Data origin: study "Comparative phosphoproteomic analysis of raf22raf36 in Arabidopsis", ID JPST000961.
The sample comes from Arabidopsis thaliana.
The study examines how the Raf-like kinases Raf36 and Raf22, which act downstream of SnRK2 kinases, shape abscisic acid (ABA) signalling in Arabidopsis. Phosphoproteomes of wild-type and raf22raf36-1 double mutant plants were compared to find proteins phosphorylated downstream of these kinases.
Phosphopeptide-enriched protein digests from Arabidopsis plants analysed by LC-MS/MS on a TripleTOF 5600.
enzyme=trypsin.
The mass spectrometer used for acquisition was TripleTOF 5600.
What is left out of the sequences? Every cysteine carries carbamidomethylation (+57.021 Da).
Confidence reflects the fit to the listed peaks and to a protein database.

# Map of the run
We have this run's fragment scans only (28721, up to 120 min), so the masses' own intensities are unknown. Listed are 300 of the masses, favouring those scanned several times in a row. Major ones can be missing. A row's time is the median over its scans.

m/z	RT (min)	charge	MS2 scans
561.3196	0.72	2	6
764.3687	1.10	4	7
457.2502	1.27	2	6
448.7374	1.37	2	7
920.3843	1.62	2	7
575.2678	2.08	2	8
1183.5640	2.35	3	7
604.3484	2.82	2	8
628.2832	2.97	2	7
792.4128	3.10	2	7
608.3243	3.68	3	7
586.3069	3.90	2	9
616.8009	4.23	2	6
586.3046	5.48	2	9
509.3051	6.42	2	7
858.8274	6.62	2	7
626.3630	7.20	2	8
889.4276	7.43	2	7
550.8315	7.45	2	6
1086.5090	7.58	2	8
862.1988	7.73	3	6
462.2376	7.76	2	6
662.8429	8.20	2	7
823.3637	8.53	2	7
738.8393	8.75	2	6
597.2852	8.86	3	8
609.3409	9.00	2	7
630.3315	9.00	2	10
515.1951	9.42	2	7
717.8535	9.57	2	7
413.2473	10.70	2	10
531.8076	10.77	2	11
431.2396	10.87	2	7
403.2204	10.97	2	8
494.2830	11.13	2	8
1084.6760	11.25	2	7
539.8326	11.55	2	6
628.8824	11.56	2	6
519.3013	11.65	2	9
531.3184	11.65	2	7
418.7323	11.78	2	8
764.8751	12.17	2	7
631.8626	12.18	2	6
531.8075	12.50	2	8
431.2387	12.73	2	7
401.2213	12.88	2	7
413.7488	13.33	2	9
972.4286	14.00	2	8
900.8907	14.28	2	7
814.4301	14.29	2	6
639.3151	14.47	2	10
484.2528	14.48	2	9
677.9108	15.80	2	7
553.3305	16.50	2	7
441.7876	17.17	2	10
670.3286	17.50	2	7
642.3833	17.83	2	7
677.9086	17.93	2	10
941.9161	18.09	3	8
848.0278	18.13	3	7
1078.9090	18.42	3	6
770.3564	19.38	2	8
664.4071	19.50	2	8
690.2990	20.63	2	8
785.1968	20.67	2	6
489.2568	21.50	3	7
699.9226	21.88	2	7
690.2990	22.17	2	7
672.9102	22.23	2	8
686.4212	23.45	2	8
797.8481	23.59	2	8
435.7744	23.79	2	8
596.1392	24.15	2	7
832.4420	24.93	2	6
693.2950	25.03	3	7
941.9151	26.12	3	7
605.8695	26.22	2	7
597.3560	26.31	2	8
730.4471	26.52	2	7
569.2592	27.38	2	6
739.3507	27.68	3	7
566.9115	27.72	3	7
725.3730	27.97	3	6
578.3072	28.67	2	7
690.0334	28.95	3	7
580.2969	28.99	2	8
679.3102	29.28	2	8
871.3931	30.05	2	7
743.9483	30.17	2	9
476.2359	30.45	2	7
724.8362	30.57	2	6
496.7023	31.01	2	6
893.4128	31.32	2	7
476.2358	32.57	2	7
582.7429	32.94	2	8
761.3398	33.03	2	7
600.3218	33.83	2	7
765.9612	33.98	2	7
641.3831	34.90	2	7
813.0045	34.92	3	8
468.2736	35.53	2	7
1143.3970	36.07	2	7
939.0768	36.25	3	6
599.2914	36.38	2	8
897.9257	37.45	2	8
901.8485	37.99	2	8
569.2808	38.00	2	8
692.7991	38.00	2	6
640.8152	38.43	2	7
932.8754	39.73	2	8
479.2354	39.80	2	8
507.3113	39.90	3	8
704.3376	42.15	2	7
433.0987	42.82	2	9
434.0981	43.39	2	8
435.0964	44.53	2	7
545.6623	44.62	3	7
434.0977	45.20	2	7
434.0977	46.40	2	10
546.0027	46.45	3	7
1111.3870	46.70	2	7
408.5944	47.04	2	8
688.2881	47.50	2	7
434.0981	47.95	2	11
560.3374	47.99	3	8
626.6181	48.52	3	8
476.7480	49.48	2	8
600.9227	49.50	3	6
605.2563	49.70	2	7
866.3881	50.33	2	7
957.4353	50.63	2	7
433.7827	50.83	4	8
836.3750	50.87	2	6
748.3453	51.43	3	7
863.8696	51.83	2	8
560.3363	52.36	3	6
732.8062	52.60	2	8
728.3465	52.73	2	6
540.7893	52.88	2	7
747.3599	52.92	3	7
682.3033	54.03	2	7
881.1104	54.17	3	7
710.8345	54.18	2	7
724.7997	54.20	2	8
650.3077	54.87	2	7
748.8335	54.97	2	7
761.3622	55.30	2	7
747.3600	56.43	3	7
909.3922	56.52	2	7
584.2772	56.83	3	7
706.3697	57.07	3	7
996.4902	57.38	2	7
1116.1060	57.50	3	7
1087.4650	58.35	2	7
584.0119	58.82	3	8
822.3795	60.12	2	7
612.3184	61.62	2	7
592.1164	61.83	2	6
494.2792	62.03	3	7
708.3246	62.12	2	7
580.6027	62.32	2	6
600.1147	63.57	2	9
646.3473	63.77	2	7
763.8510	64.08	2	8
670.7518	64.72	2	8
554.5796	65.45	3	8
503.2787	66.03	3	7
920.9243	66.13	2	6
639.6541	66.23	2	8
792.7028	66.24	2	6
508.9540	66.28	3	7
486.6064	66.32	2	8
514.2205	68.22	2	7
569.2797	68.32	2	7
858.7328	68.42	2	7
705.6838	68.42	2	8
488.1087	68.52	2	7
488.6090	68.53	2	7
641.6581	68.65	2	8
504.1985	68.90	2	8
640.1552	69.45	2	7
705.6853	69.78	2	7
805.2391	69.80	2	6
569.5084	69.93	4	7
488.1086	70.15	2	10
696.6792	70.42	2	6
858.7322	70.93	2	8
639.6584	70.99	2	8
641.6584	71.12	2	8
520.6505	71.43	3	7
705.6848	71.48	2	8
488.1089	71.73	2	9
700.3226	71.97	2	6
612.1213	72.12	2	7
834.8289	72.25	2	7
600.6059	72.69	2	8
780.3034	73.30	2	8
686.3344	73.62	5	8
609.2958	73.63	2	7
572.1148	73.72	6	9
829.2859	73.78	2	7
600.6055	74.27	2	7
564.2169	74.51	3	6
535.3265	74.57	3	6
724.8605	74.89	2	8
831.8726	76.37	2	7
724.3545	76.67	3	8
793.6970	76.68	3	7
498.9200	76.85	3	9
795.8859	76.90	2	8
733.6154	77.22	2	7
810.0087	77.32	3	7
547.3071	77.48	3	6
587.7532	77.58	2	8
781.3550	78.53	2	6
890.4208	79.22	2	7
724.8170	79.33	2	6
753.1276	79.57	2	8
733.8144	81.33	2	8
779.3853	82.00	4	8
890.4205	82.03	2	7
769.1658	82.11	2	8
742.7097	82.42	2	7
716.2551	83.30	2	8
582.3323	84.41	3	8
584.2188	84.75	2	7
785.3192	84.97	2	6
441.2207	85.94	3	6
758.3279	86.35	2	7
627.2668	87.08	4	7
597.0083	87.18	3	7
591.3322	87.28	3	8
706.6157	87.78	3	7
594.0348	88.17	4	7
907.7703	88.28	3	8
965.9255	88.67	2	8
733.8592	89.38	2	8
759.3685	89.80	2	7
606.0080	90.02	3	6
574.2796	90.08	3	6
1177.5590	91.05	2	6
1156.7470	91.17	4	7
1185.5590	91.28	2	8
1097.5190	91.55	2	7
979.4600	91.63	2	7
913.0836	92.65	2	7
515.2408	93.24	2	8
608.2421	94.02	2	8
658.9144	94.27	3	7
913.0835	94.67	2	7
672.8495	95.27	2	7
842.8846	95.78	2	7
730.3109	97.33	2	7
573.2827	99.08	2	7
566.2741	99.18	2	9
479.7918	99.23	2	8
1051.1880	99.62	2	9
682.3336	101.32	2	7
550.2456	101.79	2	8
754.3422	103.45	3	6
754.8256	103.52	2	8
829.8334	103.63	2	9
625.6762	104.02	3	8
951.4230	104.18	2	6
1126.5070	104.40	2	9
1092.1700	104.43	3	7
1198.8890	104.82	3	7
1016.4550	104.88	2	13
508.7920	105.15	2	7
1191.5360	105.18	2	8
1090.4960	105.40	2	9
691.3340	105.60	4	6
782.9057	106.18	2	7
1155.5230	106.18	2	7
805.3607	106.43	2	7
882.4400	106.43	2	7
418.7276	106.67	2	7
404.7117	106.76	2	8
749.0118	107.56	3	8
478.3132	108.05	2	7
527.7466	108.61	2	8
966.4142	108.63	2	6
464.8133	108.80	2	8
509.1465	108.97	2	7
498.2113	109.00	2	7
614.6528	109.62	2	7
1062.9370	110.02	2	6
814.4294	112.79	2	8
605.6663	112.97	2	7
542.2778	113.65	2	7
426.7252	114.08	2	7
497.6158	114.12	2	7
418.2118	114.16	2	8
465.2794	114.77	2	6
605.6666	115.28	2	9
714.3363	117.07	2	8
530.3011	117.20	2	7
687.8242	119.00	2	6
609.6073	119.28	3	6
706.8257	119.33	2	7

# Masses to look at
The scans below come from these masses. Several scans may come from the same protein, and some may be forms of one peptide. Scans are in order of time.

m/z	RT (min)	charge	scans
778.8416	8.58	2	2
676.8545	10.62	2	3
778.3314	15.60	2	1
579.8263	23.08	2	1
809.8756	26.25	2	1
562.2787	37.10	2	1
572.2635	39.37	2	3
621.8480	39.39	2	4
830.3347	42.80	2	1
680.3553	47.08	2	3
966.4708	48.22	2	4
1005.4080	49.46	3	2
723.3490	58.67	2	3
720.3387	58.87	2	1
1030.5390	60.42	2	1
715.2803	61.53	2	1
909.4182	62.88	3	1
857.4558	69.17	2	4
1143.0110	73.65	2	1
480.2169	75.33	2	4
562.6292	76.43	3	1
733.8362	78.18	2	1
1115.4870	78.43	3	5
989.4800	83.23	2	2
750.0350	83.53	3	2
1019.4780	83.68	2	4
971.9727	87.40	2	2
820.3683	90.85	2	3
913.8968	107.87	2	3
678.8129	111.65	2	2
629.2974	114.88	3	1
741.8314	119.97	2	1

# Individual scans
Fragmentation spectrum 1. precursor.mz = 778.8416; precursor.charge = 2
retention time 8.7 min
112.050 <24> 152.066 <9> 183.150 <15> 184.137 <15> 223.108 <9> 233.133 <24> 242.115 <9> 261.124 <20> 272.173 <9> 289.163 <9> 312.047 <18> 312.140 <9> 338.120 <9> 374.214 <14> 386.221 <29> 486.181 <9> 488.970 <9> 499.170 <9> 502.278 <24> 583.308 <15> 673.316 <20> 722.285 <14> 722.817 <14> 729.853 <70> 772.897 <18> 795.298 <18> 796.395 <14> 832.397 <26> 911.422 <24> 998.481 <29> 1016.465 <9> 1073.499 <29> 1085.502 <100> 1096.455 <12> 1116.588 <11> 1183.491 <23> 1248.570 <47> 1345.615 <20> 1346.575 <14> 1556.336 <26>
Fragment annotation:
mz,ion
289.163,y(2) +NR
386.221,y(3) +P
1096.455,y(9)
1183.491,y(10) +S
1346.575,y(11) +Y
374.214,b(3) +LPY
583.308,y(5)-H3PO4
998.481,y(9)-H3PO4
1085.502,y(10)-H3PO4
1248.570,y(11)-H3PO4
1345.615,y(12)-H3PO4
673.316,y(12)-H3PO4²⁺
1073.499,b(10)-H3PO4
183.150,a(2)
729.853,p-H3PO4²⁺
Candidate: LPYSSDVNQS(ph)PNR
Certainty: 0.95
Protein: Cellulose synthase A catalytic subunit 3 [UDP-forming] (CESA3, Q941L0)

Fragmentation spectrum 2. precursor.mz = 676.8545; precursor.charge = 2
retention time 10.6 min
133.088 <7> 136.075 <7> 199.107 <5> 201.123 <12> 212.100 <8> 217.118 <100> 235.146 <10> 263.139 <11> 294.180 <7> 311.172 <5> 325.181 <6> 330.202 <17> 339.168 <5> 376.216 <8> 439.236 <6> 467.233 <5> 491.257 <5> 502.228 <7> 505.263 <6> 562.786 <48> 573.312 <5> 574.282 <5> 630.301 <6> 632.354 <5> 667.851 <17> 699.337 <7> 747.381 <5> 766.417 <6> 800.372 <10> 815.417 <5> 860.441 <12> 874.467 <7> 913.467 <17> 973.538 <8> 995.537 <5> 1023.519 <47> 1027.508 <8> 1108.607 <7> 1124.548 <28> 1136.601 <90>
Fragment annotation:
mz,ion
217.118,y(2) +PT
330.202,y(3) +L
263.139,b(2) +YV
376.216,b(3) +I
505.263,b(4) +E
747.381,b(7) +QGG
860.441,b(8) +L
1023.519,b(9) +Y
1136.601,b(10) +L
199.107,y(2)-H2O
235.146,a(2)
1108.607,a(10)
667.851,p-H2O²⁺
136.075,immonium Y
Candidate: YVIEQGGLYLPT
Certainty: 0.90
Protein: 12S seed storage protein CRC (CRC, Q96318)

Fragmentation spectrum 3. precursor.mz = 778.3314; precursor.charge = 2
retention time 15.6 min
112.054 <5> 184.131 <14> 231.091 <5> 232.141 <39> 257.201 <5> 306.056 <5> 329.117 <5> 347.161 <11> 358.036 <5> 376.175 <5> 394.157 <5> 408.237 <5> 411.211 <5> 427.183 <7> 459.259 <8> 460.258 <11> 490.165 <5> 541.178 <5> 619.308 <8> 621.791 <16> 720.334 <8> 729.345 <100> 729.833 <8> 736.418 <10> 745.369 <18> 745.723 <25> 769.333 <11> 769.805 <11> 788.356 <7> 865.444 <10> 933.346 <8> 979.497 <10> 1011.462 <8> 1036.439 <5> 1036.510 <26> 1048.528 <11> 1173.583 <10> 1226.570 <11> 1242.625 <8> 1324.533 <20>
Fragment annotation:
mz,ion
232.141,y(2) +GR
347.161,y(3) +D
460.258,y(4) +L
865.444,y(7) +ELY
979.497,y(8) +N
1036.510,y(9) +G
1173.583,y(10) +H
933.346,b(8)
1324.533,b(11) +YLD
621.791,y(11)-H3PO4²⁺
729.345,p-H3PO4²⁺
769.333,p-H2O²⁺
769.805,p-NH3²⁺
Candidate: SQS(ph)HGNELYLDGR
Certainty: 0.75
Not ruled out: S(ph)QSHGNELYLDGR 0.20
Protein: Outer arm dynein light chain 1 protein (AN1_LOCUS17133, A0A654FLL7)

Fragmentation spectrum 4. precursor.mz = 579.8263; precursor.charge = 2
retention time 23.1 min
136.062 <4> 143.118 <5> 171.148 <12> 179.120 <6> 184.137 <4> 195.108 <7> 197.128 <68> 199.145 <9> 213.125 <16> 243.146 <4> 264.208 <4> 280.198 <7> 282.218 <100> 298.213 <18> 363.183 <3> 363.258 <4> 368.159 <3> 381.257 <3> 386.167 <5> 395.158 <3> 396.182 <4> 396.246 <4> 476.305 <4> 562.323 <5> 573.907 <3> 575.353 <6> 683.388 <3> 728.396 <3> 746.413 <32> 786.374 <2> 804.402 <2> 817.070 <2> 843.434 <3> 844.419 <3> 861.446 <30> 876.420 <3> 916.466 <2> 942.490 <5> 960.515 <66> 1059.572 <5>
Fragment annotation:
mz,ion
575.353,y(5)
746.413,y(7) +GN
861.446,y(8) +D
960.515,y(9) +V
1059.572,y(10) +V
199.145,b(2) +VV
298.213,b(3) +V
843.434,y(8)-H2O
844.419,y(8)-NH3
942.490,y(9)-H2O
171.148,a(2)
386.167,int VDGN
Candidate: VVVDGNVITSR
Certainty: 0.99
Protein: Protein DJ-1 homolog A (DJ1A, Q9FPF0)

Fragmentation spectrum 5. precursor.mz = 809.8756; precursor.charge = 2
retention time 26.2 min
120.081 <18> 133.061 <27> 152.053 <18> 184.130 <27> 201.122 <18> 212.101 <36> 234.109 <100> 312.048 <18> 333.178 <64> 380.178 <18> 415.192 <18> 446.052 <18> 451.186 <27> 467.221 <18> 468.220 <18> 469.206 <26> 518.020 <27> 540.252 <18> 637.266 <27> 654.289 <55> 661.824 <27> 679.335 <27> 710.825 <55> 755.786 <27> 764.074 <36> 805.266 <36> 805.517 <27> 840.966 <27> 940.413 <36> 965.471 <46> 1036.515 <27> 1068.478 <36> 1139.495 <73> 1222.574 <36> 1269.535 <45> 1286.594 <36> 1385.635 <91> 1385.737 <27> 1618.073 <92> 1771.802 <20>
Fragment annotation:
mz,ion
133.061,y(1) +N
234.109,y(2) +T
333.178,y(3) +V
679.335,y(6) +QAF
965.471,y(9) +SAQ
1036.515,y(10) +A
1222.574,y(12) +AD
468.220,b(5)
654.289,b(7) +DA
940.413,b(10) +SAQ
1068.478,b(11) +Q
1139.495,b(12) +A
1286.594,b(13) +F
1385.635,b(14) +V
451.186,b(5)-NH3
637.266,b(7)-NH3
1269.535,b(13)-NH3
201.122,int VT
415.192,int SAQQ
469.206,int PNADA
120.081,immonium F
Candidate: ANPNADASAQQAFVTN
Certainty: 0.99
Protein: GDSL esterase/lipase ESM1 (ESM1, Q9LJG3)

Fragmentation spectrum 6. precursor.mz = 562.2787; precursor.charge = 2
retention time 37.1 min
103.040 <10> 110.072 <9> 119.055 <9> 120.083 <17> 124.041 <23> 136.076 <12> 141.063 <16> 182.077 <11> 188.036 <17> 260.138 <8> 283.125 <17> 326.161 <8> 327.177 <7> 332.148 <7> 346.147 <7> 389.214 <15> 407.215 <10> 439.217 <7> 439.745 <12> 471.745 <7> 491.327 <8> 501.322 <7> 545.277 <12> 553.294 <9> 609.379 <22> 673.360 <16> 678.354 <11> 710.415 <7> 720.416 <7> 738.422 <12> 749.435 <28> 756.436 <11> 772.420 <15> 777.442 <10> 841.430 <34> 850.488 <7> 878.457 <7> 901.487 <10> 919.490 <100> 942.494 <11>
Fragment annotation:
mz,ion
283.125,y(2) +TY
673.360,y(5) +K(me3)GY
772.420,y(6) +V
919.490,y(7) +F
678.354,b(6)
841.430,b(7) +Y
942.494,b(8) +T
471.745,b(8)²⁺
901.487,y(7)-H2O
120.083,immonium F
136.076,immonium Y
Candidate: GM(ox)FVK(me3)GYTY
Certainty: 0.85
Protein: Fructose-bisphosphate aldolase 2, chloroplastic (FBA2, Q944G9) (or a close relative)

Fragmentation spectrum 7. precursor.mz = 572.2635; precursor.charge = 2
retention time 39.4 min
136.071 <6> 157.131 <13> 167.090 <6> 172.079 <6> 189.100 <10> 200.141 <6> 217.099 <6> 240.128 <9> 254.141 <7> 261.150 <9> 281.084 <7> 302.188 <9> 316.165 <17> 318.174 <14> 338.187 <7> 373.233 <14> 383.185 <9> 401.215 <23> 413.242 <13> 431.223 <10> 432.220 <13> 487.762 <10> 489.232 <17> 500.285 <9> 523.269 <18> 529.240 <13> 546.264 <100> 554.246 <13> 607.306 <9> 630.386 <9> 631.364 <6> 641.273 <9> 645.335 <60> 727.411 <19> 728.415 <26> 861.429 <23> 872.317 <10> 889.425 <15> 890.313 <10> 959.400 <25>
Fragment annotation:
mz,ion
318.174,y(4)
432.220,y(5) +N
546.264,y(7) +GG
645.335,y(8) +V
959.400,y(10) +S(ph)F
529.240,y(7)-NH3
861.429,y(10)-H3PO4
431.223,y(10)-H3PO4²⁺
487.762,y(11)-H3PO4²⁺
401.215,b(4)-H3PO4
500.285,b(5)-H3PO4
157.131,a(2)
523.269,p-H3PO4²⁺
Candidate: ALS(ph)FVGGNGGGK
Certainty: 0.99
Protein: Transducin/WD40 repeat-like superfamily protein (At3g53390, F4JAE0)

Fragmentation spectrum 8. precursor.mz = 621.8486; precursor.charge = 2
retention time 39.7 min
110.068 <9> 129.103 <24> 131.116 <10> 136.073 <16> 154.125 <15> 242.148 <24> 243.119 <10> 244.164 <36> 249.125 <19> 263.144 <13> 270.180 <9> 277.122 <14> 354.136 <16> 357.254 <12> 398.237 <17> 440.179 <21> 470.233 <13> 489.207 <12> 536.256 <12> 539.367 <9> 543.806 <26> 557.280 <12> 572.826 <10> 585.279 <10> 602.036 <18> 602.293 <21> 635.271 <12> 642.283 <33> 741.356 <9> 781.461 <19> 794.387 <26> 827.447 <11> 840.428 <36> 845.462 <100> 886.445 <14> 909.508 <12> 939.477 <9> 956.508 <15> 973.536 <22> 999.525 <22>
Fragment annotation:
mz,ion
244.164,y(2) +PK
357.254,y(3) +L
845.462,y(8)
543.806,y(10)²⁺ +LQ
270.180,b(3) +GVL
398.237,b(4) +Q
886.445,b(9)
999.525,b(10) +L
909.508,y(9)-CH4SO
129.103,a(2)
Candidate: GVLQGNAM(ox)VLPK
Certainty: 0.90
Protein: 12S seed storage protein CRC (CRC, Q96318)

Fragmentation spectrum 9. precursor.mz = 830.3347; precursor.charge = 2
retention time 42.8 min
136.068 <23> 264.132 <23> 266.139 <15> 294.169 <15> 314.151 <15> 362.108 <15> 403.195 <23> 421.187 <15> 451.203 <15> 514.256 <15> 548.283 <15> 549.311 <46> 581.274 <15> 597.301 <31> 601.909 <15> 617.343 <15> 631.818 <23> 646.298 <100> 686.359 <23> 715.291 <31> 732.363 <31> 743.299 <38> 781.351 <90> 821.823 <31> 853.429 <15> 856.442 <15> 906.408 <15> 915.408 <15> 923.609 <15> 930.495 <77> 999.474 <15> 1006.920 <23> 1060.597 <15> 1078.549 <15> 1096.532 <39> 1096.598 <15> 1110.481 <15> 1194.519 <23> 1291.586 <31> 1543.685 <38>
Fragment annotation:
mz,ion
549.311,y(5)
686.359,y(6) +H
930.495,y(8) +PF
1194.519,y(10) +PS(ph)
1291.586,y(11) +P
646.298,y(11)²⁺
597.301,y(11)-H3PO4²⁺
781.351,p-H3PO4²⁺
821.823,p-NH3²⁺
403.195,int PAAY
Candidate: NSS(ph)PPS(ph)PFHPAAYK
Certainty: 0.50
Not ruled out: NS(ph)SPPS(ph)PFHPAAYK 0.40
Protein: Phospholipase-like protein (PEARLI 4) family protein (At4g38550, A0A1P8B5D8)

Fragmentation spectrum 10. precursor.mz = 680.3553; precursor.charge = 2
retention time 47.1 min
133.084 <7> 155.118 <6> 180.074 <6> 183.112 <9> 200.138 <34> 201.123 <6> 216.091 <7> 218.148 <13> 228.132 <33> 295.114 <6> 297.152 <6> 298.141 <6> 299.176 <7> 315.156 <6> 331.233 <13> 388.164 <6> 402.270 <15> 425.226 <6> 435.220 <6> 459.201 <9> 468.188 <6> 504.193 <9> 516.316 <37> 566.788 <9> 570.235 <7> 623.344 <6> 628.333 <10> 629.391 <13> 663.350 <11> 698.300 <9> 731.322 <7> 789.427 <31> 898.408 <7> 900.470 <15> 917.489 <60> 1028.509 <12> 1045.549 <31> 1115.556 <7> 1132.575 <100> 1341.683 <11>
Fragment annotation:
mz,ion
218.148,y(2) +AK
331.233,y(3) +L
402.270,y(4) +A
516.316,y(5) +N
629.391,y(6) +L
789.427,y(7) +C
917.489,y(8) +Q
1045.549,y(9) +Q
1132.575,y(10) +S
566.788,y(10)²⁺
623.344,y(11)²⁺ +L
228.132,b(2) +NL
731.322,b(6)
201.123,y(2)-NH3
900.470,y(8)-NH3
1028.509,y(9)-NH3
1115.556,y(10)-NH3
297.152,b(3)-H2O
298.141,b(3)-NH3
200.138,a(2)
388.164,int CLN
459.201,int CLNA
Candidate: NLSQQCLNALAK
Certainty: 0.99
Protein: Transketolase-1, chloroplastic (TKL-1, Q8RWV0) (or a close relative)

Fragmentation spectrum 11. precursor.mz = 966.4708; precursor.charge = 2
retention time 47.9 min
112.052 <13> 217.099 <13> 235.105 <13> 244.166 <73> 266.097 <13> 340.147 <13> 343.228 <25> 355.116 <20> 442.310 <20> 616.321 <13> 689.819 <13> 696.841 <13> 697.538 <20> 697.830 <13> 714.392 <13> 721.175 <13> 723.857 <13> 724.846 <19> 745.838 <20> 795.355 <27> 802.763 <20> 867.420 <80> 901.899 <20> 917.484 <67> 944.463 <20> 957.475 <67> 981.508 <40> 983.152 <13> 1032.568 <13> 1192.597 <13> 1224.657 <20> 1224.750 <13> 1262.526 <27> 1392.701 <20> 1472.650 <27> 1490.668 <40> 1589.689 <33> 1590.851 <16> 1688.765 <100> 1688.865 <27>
Fragment annotation:
mz,ion
244.166,y(2) +PK
343.228,y(3) +V
442.310,y(4) +V
1262.526,b(11)
1490.668,b(13) +ID
745.838,b(13)²⁺
1589.689,b(14) +V
795.355,b(14)²⁺
1688.765,b(15) +V
1472.650,b(13)-H2O
696.841,b(13)-H3PO4²⁺
917.484,p-H3PO4²⁺
957.475,p-H2O²⁺
Candidate: T(ph)PEVNSPAKEEIDVVPK
Certainty: 0.70
Not ruled out: TPEVNS(ph)PAKEEIDVVPK 0.20
Protein: DEK domain-containing chromatin-associated protein 2 (DEK2, Q84JB7)

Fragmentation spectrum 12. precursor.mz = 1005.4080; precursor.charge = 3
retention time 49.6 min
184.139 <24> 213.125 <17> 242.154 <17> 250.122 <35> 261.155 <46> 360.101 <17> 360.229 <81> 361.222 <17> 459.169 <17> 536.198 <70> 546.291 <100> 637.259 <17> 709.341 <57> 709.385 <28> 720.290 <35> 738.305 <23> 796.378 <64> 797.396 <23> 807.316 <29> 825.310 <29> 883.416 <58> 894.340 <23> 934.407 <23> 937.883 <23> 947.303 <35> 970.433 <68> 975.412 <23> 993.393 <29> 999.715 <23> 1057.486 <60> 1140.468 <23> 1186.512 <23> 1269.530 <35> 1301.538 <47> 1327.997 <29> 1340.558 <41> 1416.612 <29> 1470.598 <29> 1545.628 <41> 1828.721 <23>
Fragment annotation:
mz,ion
261.155,y(2) +NK
360.229,y(3) +V
546.291,y(5) +GE
709.341,y(6) +Y
796.378,y(7) +S
883.416,y(8) +S
970.433,y(9) +S
1057.486,y(10) +S
1186.512,y(11) +E
1301.538,y(12) +D
1545.628,y(14) +ED
937.883,y(17)²⁺ +EAE
536.198,b(4)
738.305,b(6) +TT
825.310,b(7) +S
1140.468,b(10) +SVE
1269.530,b(11) +E
1340.558,b(12) +A
1828.721,b(16)
993.393,y(18)-H2O²⁺
720.290,b(6)-H2O
807.316,b(7)-H2O
894.340,b(8)-H2O
250.122,a(2)
999.715,p-NH3³⁺
360.101,int EDD
459.169,int EEAE
Candidate: NYEETTSSVEEAEEDDESSSSYGEVNK
Certainty: 0.99
Protein: Signal recognition particle 43 kDa protein, chloroplastic (CAO, O22265)

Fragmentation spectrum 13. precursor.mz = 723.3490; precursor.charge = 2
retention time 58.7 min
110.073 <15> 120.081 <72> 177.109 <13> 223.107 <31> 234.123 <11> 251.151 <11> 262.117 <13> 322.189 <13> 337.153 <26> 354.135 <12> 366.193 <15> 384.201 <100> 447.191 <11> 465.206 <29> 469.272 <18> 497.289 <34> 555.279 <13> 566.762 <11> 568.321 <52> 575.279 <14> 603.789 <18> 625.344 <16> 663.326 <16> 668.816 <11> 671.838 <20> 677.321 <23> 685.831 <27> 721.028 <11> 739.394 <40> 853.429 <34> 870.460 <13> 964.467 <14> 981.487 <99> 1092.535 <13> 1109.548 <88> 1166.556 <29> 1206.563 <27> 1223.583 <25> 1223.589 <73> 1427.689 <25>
Fragment annotation:
mz,ion
223.107,y(2) +FG
337.153,y(4) +GG
465.206,y(5) +Q
384.201,b(3) +VFH
497.289,b(4) +L
568.321,b(5) +A
625.344,b(6) +G
739.394,b(7) +N
853.429,b(8) +N
981.487,b(9) +Q
1109.548,b(10) +Q
555.279,b(10)²⁺
1166.556,b(11) +G
1223.589,b(12) +G
685.831,b(13)²⁺ +F
262.117,y(3)-H2O
366.193,b(3)-H2O
964.467,b(9)-NH3
1092.535,b(10)-NH3
575.279,b(11)-NH3²⁺
1206.563,b(12)-NH3
603.789,b(12)-NH3²⁺
677.321,b(13)-NH3²⁺
251.151,int HL
322.189,int HLA
110.073,immonium H
120.081,immonium F
Candidate: VFHLAGNNQQGGFG
Certainty: 0.99
Protein: 12S seed storage protein CRC (CRC, Q96318)

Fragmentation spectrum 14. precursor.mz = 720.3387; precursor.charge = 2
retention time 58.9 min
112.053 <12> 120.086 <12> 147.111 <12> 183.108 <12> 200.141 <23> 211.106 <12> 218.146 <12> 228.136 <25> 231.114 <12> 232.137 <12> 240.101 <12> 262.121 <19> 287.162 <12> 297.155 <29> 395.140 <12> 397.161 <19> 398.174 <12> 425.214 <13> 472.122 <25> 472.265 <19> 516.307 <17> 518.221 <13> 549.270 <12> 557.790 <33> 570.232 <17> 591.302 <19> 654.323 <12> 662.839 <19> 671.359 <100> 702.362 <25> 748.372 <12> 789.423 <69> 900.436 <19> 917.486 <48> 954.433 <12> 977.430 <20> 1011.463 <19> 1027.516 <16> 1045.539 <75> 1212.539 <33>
Against scan 10, this peptide measures about 79.97 Da heavier. The peaks in common include scan 10's b(2), y(2), y(5), y(7), y(8) and y(9). Shifted by that mass: that scan's y(10) to 1212.539.
Fragment annotation:
mz,ion
147.111,y(1) +K
218.146,y(2) +A
516.307,y(5) +NAL
789.423,y(7) +CL
917.486,y(8) +Q
1045.539,y(9) +Q
1212.539,y(10) +S(ph)
228.136,b(2) +NL
395.140,b(3) +S(ph)
557.790,y(10)-H3PO4²⁺
654.323,y(11)-H2O²⁺
211.106,b(2)-NH3
297.155,b(3)-H3PO4
425.214,b(4)-H3PO4
1011.463,b(9)-H3PO4
200.141,a(2)
671.359,p-H3PO4²⁺
Candidate: NLS(ph)QQCLNALAK
Certainty: 0.99
Protein: Transketolase-1, chloroplastic (TKL-1, Q8RWV0) (or a close relative)

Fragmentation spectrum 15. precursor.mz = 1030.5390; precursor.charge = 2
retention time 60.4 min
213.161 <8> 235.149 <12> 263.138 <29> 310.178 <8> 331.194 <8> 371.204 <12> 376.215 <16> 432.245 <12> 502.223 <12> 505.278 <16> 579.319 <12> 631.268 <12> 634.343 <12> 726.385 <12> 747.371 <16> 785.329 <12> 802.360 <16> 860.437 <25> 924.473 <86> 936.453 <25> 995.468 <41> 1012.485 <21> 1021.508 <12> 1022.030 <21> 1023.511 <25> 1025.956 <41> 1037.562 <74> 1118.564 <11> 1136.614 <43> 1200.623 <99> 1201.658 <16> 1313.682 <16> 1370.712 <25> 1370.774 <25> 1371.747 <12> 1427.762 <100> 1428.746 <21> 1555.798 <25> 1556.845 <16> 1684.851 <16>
Relative to scan 2, the neutral mass is about 707.37 Da heavier. The peaks in common include scan 2's b(2), b(7), b(8), b(9) and b(10). Moved by the same mass: that scan's y(2) to 924.473 (y(8) here), y(3) to 1037.562 (y(9) here).
Fragment annotation:
mz,ion
331.194,y(3) +SPK
432.245,y(4) +T
579.319,y(5) +F
726.385,y(6) +F
924.473,y(8) +PT
1037.562,y(9) +L
1200.623,y(10) +Y
1370.712,y(12) +GL
1427.762,y(13) +G
1555.798,y(14) +Q
1684.851,y(15) +E
263.138,b(2) +YV
747.371,b(7)
860.437,b(8) +L
1023.511,b(9) +Y
1136.614,b(10) +L
235.149,a(2)
1022.030,p-NH3²⁺
Candidate: YVIEQGGLYLPTFFTSPK
Certainty: 0.99
Protein: 12S seed storage protein CRC (CRC, Q96318)

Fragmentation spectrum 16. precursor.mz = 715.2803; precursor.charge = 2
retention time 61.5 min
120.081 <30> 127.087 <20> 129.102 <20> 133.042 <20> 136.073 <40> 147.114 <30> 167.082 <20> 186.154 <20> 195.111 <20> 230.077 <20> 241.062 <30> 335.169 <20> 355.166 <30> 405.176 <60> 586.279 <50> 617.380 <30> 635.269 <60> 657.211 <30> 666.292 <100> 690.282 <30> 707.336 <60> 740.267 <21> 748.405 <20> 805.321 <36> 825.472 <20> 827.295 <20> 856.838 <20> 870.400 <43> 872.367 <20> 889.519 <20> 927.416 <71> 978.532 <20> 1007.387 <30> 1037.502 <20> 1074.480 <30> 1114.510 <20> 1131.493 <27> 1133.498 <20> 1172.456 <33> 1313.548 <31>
Fragment annotation:
mz,ion
147.114,y(1) +K
690.282,y(5)
805.321,y(6) +D
1172.456,y(9) +FGY
635.269,y(10)²⁺ +P
740.267,b(6)
827.295,b(7) +S
129.102,y(1)-H2O
707.336,y(6)-H3PO4
870.400,y(7)-H3PO4
927.416,y(8)-H3PO4
1007.387,y(8)-H2O
1074.480,y(9)-H3PO4
586.279,y(10)-H3PO4²⁺
133.042,a(1)
666.292,p-H3PO4²⁺
120.081,immonium F
136.073,immonium Y
Candidate: CPFGYDSQT(ph)FK
Certainty: 0.75
Not ruled out: CPFGYDS(ph)QTFK 0.20
Protein: Protein NCA1 (NCA1, Q9M2V1)

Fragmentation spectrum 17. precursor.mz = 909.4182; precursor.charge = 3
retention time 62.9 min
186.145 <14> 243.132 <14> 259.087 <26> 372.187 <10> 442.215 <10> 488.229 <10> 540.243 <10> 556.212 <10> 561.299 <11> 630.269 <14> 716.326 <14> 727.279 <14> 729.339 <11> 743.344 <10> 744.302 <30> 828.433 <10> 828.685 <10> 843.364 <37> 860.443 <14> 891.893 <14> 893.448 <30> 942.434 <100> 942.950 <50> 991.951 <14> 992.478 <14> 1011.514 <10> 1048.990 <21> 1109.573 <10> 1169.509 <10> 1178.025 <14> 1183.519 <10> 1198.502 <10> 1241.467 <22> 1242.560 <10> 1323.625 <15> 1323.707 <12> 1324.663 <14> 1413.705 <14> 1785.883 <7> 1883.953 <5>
Fragment annotation:
mz,ion
942.434,y(18)²⁺
991.951,y(19)²⁺ +V
1048.990,y(20)²⁺ +N
1178.025,y(22)²⁺ +EE
1242.560,y(23)²⁺ +E
243.132,b(2) +(ac)-SI
630.269,b(5) +EEE
744.302,b(6) +N
843.364,b(7) +V
1785.883,y(18)-H3PO4
893.448,y(18)-H3PO4²⁺
1169.509,y(22)-NH3²⁺
727.279,b(6)-NH3
Candidate: (ac)-SIEEENVPTTVDSGAADTTVKS(ph)PEK
Certainty: 0.45
Protein: Histone H1.2 (At2g30620, P26569), if the peptide is right

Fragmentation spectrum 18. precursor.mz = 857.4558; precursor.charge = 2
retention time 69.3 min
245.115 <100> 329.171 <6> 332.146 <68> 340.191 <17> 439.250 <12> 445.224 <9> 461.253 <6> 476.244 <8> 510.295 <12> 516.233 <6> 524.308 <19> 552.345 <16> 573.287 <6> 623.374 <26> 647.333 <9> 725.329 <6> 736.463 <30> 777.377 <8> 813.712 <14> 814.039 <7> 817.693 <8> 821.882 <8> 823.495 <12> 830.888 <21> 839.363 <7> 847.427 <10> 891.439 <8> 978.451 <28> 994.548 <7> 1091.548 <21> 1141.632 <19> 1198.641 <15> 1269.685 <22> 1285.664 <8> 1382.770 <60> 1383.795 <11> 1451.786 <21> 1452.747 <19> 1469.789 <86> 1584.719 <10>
Fragment annotation:
mz,ion
245.115,y(2) +PE
332.146,y(3) +S
445.224,y(4) +I
573.287,y(5) +Q
777.377,y(7) +GF
978.451,y(9) +SN
1091.548,y(10) +I
524.308,b(5)
623.374,b(6) +V
736.463,b(7) +I
823.495,b(8) +S
994.548,b(10) +NG
1141.632,b(11) +F
1269.685,b(12) +Q
1382.770,b(13) +I
1469.789,b(14) +S
1451.786,b(14)-H2O
Candidate: ALPLEVISNGFQISPE
Certainty: 0.99
Protein: 12S seed storage protein CRC (CRC, Q96318)

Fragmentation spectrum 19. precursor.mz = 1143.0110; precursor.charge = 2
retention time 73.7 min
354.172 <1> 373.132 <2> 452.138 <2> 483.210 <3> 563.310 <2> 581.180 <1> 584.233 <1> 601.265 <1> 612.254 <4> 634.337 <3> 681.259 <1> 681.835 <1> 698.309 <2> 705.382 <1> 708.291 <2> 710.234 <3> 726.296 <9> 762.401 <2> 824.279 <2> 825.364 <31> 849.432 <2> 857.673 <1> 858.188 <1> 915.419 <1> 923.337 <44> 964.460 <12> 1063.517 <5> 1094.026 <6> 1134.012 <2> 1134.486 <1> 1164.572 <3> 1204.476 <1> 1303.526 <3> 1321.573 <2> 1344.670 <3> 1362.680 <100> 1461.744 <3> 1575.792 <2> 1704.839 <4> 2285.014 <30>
Fragment annotation:
mz,ion
563.310,y(5)
634.337,y(6) +A
705.382,y(7) +A
762.401,y(8) +G
849.432,y(9) +S
964.460,y(10) +D
1063.517,y(11) +V
1164.572,y(12) +T
1362.680,y(14) +PT
681.835,y(14)²⁺
1461.744,y(15) +V
1575.792,y(16) +N
1704.839,y(17) +E
452.138,b(3) +(ac)-S(ph)IE
581.180,b(4) +E
710.234,b(5) +E
824.279,b(6) +N
923.337,b(7) +V
1321.573,b(11)
1344.670,y(14)-H2O
354.172,b(3)-H3PO4
483.210,b(4)-H3PO4
612.254,b(5)-H3PO4
726.296,b(6)-H3PO4
825.364,b(7)-H3PO4
1204.476,b(10)-H2O
1303.526,b(11)-H2O
1094.026,p-H3PO4²⁺
1134.012,p-H2O²⁺
1134.486,p-NH3²⁺
2285.014,p
Candidate: (ac)-S(ph)IEEENVPTTVDSGAADTTVK
Certainty: 0.99
Protein: Histone H1.2 (At2g30620, P26569)

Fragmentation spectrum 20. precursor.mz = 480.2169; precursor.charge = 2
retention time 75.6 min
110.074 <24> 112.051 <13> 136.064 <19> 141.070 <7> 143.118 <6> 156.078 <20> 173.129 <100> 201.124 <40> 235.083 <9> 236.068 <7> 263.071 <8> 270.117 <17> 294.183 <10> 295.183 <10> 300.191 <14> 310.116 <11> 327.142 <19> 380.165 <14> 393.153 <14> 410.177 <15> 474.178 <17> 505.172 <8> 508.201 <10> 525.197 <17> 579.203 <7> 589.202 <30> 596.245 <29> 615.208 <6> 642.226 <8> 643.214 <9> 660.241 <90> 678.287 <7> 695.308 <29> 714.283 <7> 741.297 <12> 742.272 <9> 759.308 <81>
Fragment annotation:
mz,ion
156.078,y(1) +H
270.117,y(2) +N
327.142,y(3) +G
474.178,y(4) +M(ox)
589.202,y(5) +D
660.241,y(6) +A
759.308,y(7) +V
380.165,y(7)²⁺
201.124,b(2) +SL
300.191,b(3) +V
310.116,y(3)-NH3
410.177,y(4)-CH4SO
596.245,y(6)-CH4SO
642.226,y(6)-H2O
643.214,y(6)-NH3
695.308,y(7)-CH4SO
741.297,y(7)-H2O
742.272,y(7)-NH3
173.129,a(2)
263.071,int DM(ox)
110.074,immonium H
Candidate: SLVADM(ox)GNH
Certainty: 0.99
Protein: Bet v I/Major latex protein domain-containing protein (At4g23680, A0A178V4S8)

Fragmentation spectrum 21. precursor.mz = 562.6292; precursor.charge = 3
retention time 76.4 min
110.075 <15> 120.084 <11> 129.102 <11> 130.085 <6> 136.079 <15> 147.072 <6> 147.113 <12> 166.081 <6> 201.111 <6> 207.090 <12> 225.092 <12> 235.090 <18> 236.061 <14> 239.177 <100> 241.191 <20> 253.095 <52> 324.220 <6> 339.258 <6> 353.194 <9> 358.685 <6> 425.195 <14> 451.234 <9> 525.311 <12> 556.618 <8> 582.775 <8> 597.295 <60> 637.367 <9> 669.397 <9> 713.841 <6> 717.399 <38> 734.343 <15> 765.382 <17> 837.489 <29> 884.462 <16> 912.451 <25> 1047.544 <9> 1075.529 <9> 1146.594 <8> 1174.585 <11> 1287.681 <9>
Fragment annotation:
mz,ion
147.113,y(1) +K
669.397,y(5)
837.489,y(7) +PA
717.399,y(12)²⁺
253.095,b(2) +DH
734.343,b(6)
425.195,b(7)²⁺ +D
582.775,b(10)²⁺ +PAF
713.841,b(12)²⁺ +YV
129.102,y(1)-H2O
130.085,y(1)-NH3
556.618,p-H2O³⁺
597.295,int PLRDD
Candidate: DHPLRDDPAFYVLK
Certainty: 0.99
Protein: UDP-D-apiose/UDP-D-xylose synthase 1 (AXS1, Q9ZUY6)

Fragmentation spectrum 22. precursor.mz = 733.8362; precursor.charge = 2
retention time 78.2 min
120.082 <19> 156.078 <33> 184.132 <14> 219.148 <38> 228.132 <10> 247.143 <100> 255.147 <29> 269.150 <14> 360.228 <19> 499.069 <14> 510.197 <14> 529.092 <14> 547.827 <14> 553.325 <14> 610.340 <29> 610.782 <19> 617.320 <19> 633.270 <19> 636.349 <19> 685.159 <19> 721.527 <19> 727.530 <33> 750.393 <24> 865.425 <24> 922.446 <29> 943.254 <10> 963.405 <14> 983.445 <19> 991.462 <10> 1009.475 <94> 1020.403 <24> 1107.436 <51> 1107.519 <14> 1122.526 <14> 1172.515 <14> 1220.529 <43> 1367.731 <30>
Fragment annotation:
mz,ion
156.078,y(1) +H
255.147,y(2) +V
610.340,y(6)
963.405,y(9) +DS(ph)A
1020.403,y(10) +G
1107.436,y(11) +S
1220.529,y(12) +L
247.143,b(2) +VF
360.228,b(3) +L
750.393,y(8)-H3PO4
865.425,y(9)-H3PO4
922.446,y(10)-H3PO4
1009.475,y(11)-H3PO4
219.148,a(2)
120.082,immonium F
Candidate: VFLSGDS(ph)AGANIVH
Certainty: 0.99
Protein: Probable carboxylesterase 12 (CXE12, Q9SMN0)

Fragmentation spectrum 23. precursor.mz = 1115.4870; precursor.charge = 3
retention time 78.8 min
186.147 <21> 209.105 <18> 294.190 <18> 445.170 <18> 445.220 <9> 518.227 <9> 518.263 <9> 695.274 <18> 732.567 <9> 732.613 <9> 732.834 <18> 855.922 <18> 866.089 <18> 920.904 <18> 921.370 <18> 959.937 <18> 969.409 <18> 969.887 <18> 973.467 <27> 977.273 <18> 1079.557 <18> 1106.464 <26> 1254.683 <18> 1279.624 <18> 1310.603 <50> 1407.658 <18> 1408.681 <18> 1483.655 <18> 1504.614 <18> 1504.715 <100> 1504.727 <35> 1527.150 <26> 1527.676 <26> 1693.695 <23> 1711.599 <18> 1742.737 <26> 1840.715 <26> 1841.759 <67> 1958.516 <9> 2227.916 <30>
Fragment annotation:
mz,ion
1310.603,y(11)
1407.658,y(12) +P
1504.715,y(13) +P
959.937,y(16)²⁺ +REE
1483.655,y(25)²⁺
1527.150,y(26)²⁺ +S
1840.715,b(15)
969.409,b(16)²⁺ +P
1693.695,b(14)-H2O
1106.464,b(19)-NH3²⁺
Candidate: YQSTY(ph)EGYGSPIREEPPPPYSYSEPQSR
Certainty: 0.25
Not ruled out: YQSTYEGY(ph)GSPIREEPPPPYSYSEPQSR 0.15; YQSTYEGYGS(ph)PIREEPPPPYSYSEPQSR 0.15
Protein: SH3 domain-containing protein (TASH3, F4IL68), if the peptide is right

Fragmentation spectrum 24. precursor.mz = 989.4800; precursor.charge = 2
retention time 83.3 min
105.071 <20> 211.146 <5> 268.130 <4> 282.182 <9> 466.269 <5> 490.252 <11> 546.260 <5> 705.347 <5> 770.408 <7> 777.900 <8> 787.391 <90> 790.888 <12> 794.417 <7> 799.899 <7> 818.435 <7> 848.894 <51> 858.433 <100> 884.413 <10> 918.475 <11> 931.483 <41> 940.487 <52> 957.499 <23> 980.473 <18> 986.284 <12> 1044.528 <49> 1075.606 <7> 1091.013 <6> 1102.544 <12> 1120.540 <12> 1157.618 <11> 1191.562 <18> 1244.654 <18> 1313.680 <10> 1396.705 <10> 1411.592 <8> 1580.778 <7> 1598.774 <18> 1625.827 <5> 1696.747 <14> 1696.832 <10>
Fragment annotation:
mz,ion
490.252,y(4)
787.391,y(7) +PAE
858.433,y(8) +A
957.499,y(9) +V
1044.528,y(10) +S
1157.618,y(11) +L
1244.654,y(12) +S
1696.747,y(16)
848.894,y(16)²⁺
884.413,y(17)²⁺ +A
211.146,b(2) +PL
282.182,b(3) +A
466.269,b(5) +PS
1120.540,b(11)
1191.562,b(12) +A
1313.680,y(13)-H3PO4
1598.774,y(16)-H3PO4
799.899,y(16)-H3PO4²⁺
940.487,p-H3PO4²⁺
980.473,p-H2O²⁺
Candidate: PLAPSTS(ph)SLSVAPAESEVR
Certainty: 0.80
Not ruled out: PLAPST(ph)SSLSVAPAESEVR 0.15
Protein: Uncharacterized protein F15D2.27 (F15D2.27, Q9C7R5)

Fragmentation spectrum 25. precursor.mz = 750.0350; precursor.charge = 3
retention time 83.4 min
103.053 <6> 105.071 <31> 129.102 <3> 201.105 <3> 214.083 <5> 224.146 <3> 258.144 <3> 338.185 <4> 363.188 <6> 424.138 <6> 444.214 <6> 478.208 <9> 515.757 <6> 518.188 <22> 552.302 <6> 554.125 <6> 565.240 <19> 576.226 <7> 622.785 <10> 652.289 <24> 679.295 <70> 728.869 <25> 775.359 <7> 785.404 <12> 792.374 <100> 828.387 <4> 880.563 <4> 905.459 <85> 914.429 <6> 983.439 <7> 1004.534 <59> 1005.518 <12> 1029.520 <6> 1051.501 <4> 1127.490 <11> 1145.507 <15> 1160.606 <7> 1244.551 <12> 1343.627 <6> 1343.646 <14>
Fragment annotation:
mz,ion
363.188,y(3) +SEK
478.208,y(4) +D
565.240,y(5) +S
679.295,y(6) +N
792.374,y(7) +I
905.459,y(8) +L
1004.534,y(9) +V
552.302,y(10)²⁺ +V
1160.606,y(11) +G
914.429,b(8)
1145.507,b(11) +SSG
1244.551,b(12) +V
622.785,b(12)²⁺
1343.627,b(13) +V
728.869,b(14)²⁺ +L
785.404,b(15)²⁺ +I
1051.501,b(20)²⁺
129.102,y(1)-H2O
258.144,y(2)-H2O
775.359,y(7)-NH3
983.439,b(9)-H2O
1127.490,b(11)-H2O
Candidate: LQTHS(ph)GPLSSGVVLINSDSEK
Certainty: 0.60
Not ruled out: LQT(ph)HSGPLSSGVVLINSDSEK 0.30; LQTHSGPLS(ph)SGVVLINSDSEK 0.05
Protein: Protein kinase superfamily protein (At4g10730, F4JMF4)

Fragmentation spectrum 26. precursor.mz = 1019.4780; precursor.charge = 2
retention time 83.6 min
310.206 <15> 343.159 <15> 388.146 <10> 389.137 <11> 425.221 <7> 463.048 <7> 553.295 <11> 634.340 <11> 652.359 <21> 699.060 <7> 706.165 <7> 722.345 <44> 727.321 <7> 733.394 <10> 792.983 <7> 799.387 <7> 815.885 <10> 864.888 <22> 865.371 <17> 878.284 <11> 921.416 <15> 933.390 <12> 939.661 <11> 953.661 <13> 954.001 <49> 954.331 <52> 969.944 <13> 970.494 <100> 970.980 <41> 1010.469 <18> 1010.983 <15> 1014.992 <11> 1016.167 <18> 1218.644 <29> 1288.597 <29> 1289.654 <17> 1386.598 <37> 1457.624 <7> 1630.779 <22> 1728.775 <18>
Fragment annotation:
mz,ion
425.221,y(3) +YSR
722.345,y(6) +PEA
1386.598,y(12)
1457.624,y(13) +A
1728.775,y(16) +PSS
864.888,y(16)²⁺
921.416,y(17)²⁺ +L
969.944,y(18)²⁺ +P
652.359,b(7)
1288.597,y(12)-H3PO4
1630.779,y(16)-H3PO4
815.885,y(16)-H3PO4²⁺
1218.644,b(13)-H3PO4
970.494,p-H3PO4²⁺
1010.469,p-H2O²⁺
1010.983,p-NH3²⁺
343.159,int PSSA
553.295,int PLPSSA
Candidate: VPLPSSAPASELS(ph)PEAYSR
Certainty: 0.85
Protein: DEAD-box ATP-dependent RNA helicase 14 (RH14, Q8H136)

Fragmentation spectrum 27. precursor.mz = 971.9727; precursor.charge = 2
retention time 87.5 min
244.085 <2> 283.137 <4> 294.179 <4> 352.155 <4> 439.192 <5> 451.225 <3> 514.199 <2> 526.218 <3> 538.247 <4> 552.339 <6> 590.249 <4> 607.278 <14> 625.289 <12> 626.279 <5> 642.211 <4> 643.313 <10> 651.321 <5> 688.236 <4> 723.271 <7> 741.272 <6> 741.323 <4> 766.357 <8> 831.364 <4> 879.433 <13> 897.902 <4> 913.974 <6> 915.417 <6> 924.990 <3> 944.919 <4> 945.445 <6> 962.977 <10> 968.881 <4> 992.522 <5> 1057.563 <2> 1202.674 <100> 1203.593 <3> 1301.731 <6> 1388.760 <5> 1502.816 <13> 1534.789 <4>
Fragment annotation:
mz,ion
294.179,y(2) +FK
538.247,y(4) +ED
651.321,y(5) +I
766.357,y(6) +D
879.433,y(7) +L
992.522,y(8) +I
1202.674,y(10) +PL
1301.731,y(11) +V
1388.760,y(12) +S
1502.816,y(13) +N
642.211,b(6)
741.272,b(7) +V
643.313,b(7)-H3PO4
723.271,b(7)-H2O
962.977,p-H2O²⁺
552.339,int PLILD
Candidate: S(ph)SSVNSVPLILDIEDFK
Certainty: 0.40
Not ruled out: SSS(ph)VNSVPLILDIEDFK 0.30; SS(ph)SVNSVPLILDIEDFK 0.25
Protein: Exocyst complex component SEC10a (SEC10a, X5JA13) (or a close relative)

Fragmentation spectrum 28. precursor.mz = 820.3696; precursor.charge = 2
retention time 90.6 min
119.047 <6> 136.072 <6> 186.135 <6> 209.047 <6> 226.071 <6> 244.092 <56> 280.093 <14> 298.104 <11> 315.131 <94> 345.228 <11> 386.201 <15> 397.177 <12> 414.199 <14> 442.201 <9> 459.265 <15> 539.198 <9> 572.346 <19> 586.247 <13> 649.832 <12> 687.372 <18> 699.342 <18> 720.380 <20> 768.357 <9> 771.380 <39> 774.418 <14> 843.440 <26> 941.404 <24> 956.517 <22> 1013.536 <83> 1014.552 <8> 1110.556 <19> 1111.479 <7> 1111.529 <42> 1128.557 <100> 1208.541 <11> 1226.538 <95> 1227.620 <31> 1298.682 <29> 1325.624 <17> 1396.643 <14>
Fragment annotation:
mz,ion
345.228,y(3) +GIR
459.265,y(4) +N
572.346,y(5) +L
687.372,y(6) +D
774.418,y(7) +S
941.404,y(8) +S(ph)
1111.529,y(10) +GL
1226.538,y(11) +D
1325.624,y(12) +V
1396.643,y(13) +A
244.092,b(2) +DQ
315.131,b(3) +A
414.199,b(4) +V
586.247,b(6) +DG
699.342,b(7) +L
843.440,y(8)-H3PO4
956.517,y(9)-H3PO4
1013.536,y(10)-H3PO4
1128.557,y(11)-H3PO4
1208.541,y(11)-H2O
1227.620,y(12)-H3PO4
1298.682,y(13)-H3PO4
649.832,y(13)-H3PO4²⁺
298.104,b(3)-NH3
397.177,b(4)-NH3
768.357,b(8)-H3PO4
386.201,a(4)
771.380,p-H3PO4²⁺
Candidate: DQAVDGLS(ph)SDLNGIR
Certainty: 0.95
Protein: Protein transport protein SEC31 homolog B (SEC31B, Q8L611)

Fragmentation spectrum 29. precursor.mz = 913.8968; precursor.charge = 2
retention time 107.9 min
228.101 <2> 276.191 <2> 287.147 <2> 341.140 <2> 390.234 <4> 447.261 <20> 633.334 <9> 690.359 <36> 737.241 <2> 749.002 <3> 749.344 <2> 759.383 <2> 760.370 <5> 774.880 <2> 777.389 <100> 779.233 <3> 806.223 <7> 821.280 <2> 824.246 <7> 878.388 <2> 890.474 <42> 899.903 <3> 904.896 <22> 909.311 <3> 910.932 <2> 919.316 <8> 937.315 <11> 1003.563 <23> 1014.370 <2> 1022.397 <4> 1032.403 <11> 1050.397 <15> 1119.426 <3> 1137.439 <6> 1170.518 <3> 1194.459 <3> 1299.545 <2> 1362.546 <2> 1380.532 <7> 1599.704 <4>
Fragment annotation:
mz,ion
633.334,y(5)
690.359,y(6) +G
777.389,y(7) +S
1050.397,b(7)
1137.439,b(8) +S
1194.459,b(9) +G
759.383,y(7)-H2O
1032.403,b(7)-H2O
1119.426,b(8)-H2O
904.896,p-H2O²⁺
Candidate: FTWEY(ph)SRSGHYSVK
Certainty: 0.15
Not ruled out: FTWEYS(ph)RSGHYSVK 0.10; FTWEYSRS(ph)GHYSVK 0.10; FT(ph)WEYSRSGHYSVK 0.05
Protein: Putative non-LTR retroelement reverse transcriptase (At2g45230, O22148), if the peptide is right

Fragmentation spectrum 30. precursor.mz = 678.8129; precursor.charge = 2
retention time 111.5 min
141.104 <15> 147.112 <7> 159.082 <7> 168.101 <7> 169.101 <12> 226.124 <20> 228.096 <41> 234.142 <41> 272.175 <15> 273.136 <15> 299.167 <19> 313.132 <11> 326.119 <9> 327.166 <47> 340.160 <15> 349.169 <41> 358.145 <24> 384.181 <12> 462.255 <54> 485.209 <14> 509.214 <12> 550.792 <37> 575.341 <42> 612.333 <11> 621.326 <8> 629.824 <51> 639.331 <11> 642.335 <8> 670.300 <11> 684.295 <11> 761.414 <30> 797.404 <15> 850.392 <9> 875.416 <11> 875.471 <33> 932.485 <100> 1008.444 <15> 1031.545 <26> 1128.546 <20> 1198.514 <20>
Fragment annotation:
mz,ion
147.112,y(1) +K
234.142,y(2) +S
349.169,y(3) +D
462.255,y(4) +L
575.341,y(5) +I
761.414,y(6) +W
875.471,y(7) +N
932.485,y(8) +G
1031.545,y(9) +V
1008.444,b(9)
550.792,y(10)-H3PO4²⁺
228.096,b(3)-H3PO4
327.166,b(4)-H3PO4
384.181,b(5)-H3PO4
684.295,b(7)-H3PO4
797.404,b(8)-H3PO4
629.824,p-H3PO4²⁺
670.300,p-NH3²⁺
Candidate: SAS(ph)VGNWILDSK
Certainty: 0.70
Not ruled out: S(ph)ASVGNWILDSK 0.30
Protein: Protein kinase superfamily protein (At4g10730, F4JMF4)

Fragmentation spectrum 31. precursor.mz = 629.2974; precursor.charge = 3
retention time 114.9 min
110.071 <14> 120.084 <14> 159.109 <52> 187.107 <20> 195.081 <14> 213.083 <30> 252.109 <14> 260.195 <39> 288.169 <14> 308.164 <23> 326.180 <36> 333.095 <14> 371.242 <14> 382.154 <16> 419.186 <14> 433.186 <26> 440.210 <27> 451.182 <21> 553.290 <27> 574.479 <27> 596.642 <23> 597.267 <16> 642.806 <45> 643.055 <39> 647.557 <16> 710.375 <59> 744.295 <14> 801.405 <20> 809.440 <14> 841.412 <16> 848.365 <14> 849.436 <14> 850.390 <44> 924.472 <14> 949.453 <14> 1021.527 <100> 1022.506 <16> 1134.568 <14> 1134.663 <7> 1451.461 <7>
Fragment annotation:
mz,ion
260.195,y(2) +LK
710.375,y(6)
809.440,y(7) +V
924.472,y(8) +D
1021.527,y(9) +P
850.390,y(14)²⁺
187.107,b(2) +SV
433.186,b(7)²⁺
801.405,y(14)-H3PO4²⁺
596.642,p-H3PO4³⁺
451.182,int GYTE
110.071,immonium H
Candidate: SVS(ph)FNHLPDVGYTELK
Certainty: 0.90
Protein: Myosin-binding protein 1 (MYOB1, F4HXQ7)

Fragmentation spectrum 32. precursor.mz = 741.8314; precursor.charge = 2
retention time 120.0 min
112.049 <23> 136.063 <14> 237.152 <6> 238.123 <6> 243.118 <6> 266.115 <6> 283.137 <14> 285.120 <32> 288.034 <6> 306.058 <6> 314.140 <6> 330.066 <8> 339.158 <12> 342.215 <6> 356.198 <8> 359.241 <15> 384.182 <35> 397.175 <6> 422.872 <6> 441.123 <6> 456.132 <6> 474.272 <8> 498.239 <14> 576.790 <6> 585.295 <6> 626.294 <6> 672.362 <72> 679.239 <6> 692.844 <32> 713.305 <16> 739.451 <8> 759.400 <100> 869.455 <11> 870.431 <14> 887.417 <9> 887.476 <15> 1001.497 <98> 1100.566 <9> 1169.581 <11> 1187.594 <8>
Fragment annotation:
mz,ion
359.241,y(3) +AIR
474.272,y(4) +D
672.362,y(6) +PT
759.400,y(7) +S
1001.497,y(9) +NQ
1100.566,y(10) +V
1187.594,y(11) +S
342.215,y(3)-NH3
869.455,y(8)-H2O
870.431,y(8)-NH3
1169.581,y(11)-H2O
585.295,y(11)-H2O²⁺
285.120,b(3)-H3PO4
384.182,b(4)-H3PO4
498.239,b(5)-H3PO4
626.294,b(6)-H3PO4
692.844,p-H3PO4²⁺
Candidate: T(ph)NSVNQSPTDAIR
Certainty: 0.60
Not ruled out: TNS(ph)VNQSPTDAIR 0.40
Protein: Rab3 GTPase-activating protein catalytic subunit (MQJ2.13, Q8RWW8)

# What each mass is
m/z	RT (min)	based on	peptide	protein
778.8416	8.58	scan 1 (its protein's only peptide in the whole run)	LPYSSDVNQS(ph)PNR	CESA3 (rests on one peptide)
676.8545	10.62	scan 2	YVIEQGGLYLPT	CRC
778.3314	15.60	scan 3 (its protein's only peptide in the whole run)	SQS(ph)HGNELYLDGR (site uncertain)	Outer arm dynein light chain 1 protein (A0A654FLL7) (rests on one peptide)
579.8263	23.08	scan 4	VVVDGNVITSR	DJ1A
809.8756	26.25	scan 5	ANPNADASAQQAFVTN	ESM1
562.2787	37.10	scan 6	GM(ox)FVK(me3)GYTY	FBA2 (or a close relative)
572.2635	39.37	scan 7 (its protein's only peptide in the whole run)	ALS(ph)FVGGNGGGK	Transducin/WD40 repeat-like superfamily protein (F4JAE0) (rests on one peptide)
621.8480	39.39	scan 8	GVLQGNAM(ox)VLPK	CRC
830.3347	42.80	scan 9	NSS(ph)PPS(ph)PFHPAAYK (site uncertain)	Phospholipase-like protein (PEARLI 4) family protein (A0A1P8B5D8)
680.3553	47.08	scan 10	NLSQQCLNALAK	TKL-1 (or a close relative)
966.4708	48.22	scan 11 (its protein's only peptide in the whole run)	T(ph)PEVNSPAKEEIDVVPK (site uncertain)	DEK2 (rests on one peptide)
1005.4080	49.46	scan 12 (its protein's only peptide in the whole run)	NYEETTSSVEEAEEDDESSSSYGEVNK	CAO (rests on one peptide)
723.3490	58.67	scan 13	VFHLAGNNQQGGFG	CRC
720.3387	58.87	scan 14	NLS(ph)QQCLNALAK	TKL-1 (or a close relative)
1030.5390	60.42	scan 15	YVIEQGGLYLPTFFTSPK	CRC
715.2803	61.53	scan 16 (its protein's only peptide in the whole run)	CPFGYDSQT(ph)FK (site uncertain)	NCA1 (rests on one peptide)
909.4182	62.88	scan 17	(ac)-SIEEENVPTTVDSGAADTTVKS(ph)PEK (only a guess)	At2g30620, if the peptide is right
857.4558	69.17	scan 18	ALPLEVISNGFQISPE	CRC
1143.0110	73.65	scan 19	(ac)-S(ph)IEEENVPTTVDSGAADTTVK	At2g30620
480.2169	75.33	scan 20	SLVADM(ox)GNH	Bet v I/Major latex protein domain-containing protein (A0A178V4S8)
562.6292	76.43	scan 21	DHPLRDDPAFYVLK	AXS1
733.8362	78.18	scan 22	VFLSGDS(ph)AGANIVH	CXE12
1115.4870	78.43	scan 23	YQSTY(ph)EGYGSPIREEPPPPYSYSEPQSR (only a guess)	TASH3, if the peptide is right
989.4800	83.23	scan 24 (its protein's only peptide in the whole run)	PLAPSTS(ph)SLSVAPAESEVR (site uncertain)	F15D2.27 (rests on one peptide)
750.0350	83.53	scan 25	LQTHS(ph)GPLSSGVVLINSDSEK (site uncertain)	Protein kinase superfamily protein (F4JMF4)
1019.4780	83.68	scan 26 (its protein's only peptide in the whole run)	VPLPSSAPASELS(ph)PEAYSR	RH14 (rests on one peptide)
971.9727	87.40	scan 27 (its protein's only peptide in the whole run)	S(ph)SSVNSVPLILDIEDFK (site uncertain)	SEC10a (or a close relative) (rests on one peptide)
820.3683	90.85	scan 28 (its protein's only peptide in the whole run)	DQAVDGLS(ph)SDLNGIR	SEC31B (rests on one peptide)
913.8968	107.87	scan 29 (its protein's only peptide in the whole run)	FTWEY(ph)SRSGHYSVK (only a guess)	Putative non-LTR retroelement reverse transcriptase (O22148), if the peptide is right (rests on one peptide)
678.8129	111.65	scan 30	SAS(ph)VGNWILDSK (site uncertain)	Protein kinase superfamily protein (F4JMF4)
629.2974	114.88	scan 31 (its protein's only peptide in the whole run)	SVS(ph)FNHLPDVGYTELK	MYOB1 (rests on one peptide)
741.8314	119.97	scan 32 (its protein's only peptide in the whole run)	T(ph)NSVNQSPTDAIR (site uncertain)	MQJ2.13 (rests on one peptide)

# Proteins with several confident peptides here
- Scans 2, 8, 13, 15 and 18: 5 peptides of 12S seed storage protein CRC (CRC, Q96318). These scans cover residues 78-95, 244-257, 385-396 and 477-492 of its 524 residues.
- Scans 25 and 30: 2 peptides of Protein kinase superfamily protein (At4g10730, F4JMF4). These scans cover residues 472-492 and 577-588 of its 711 residues.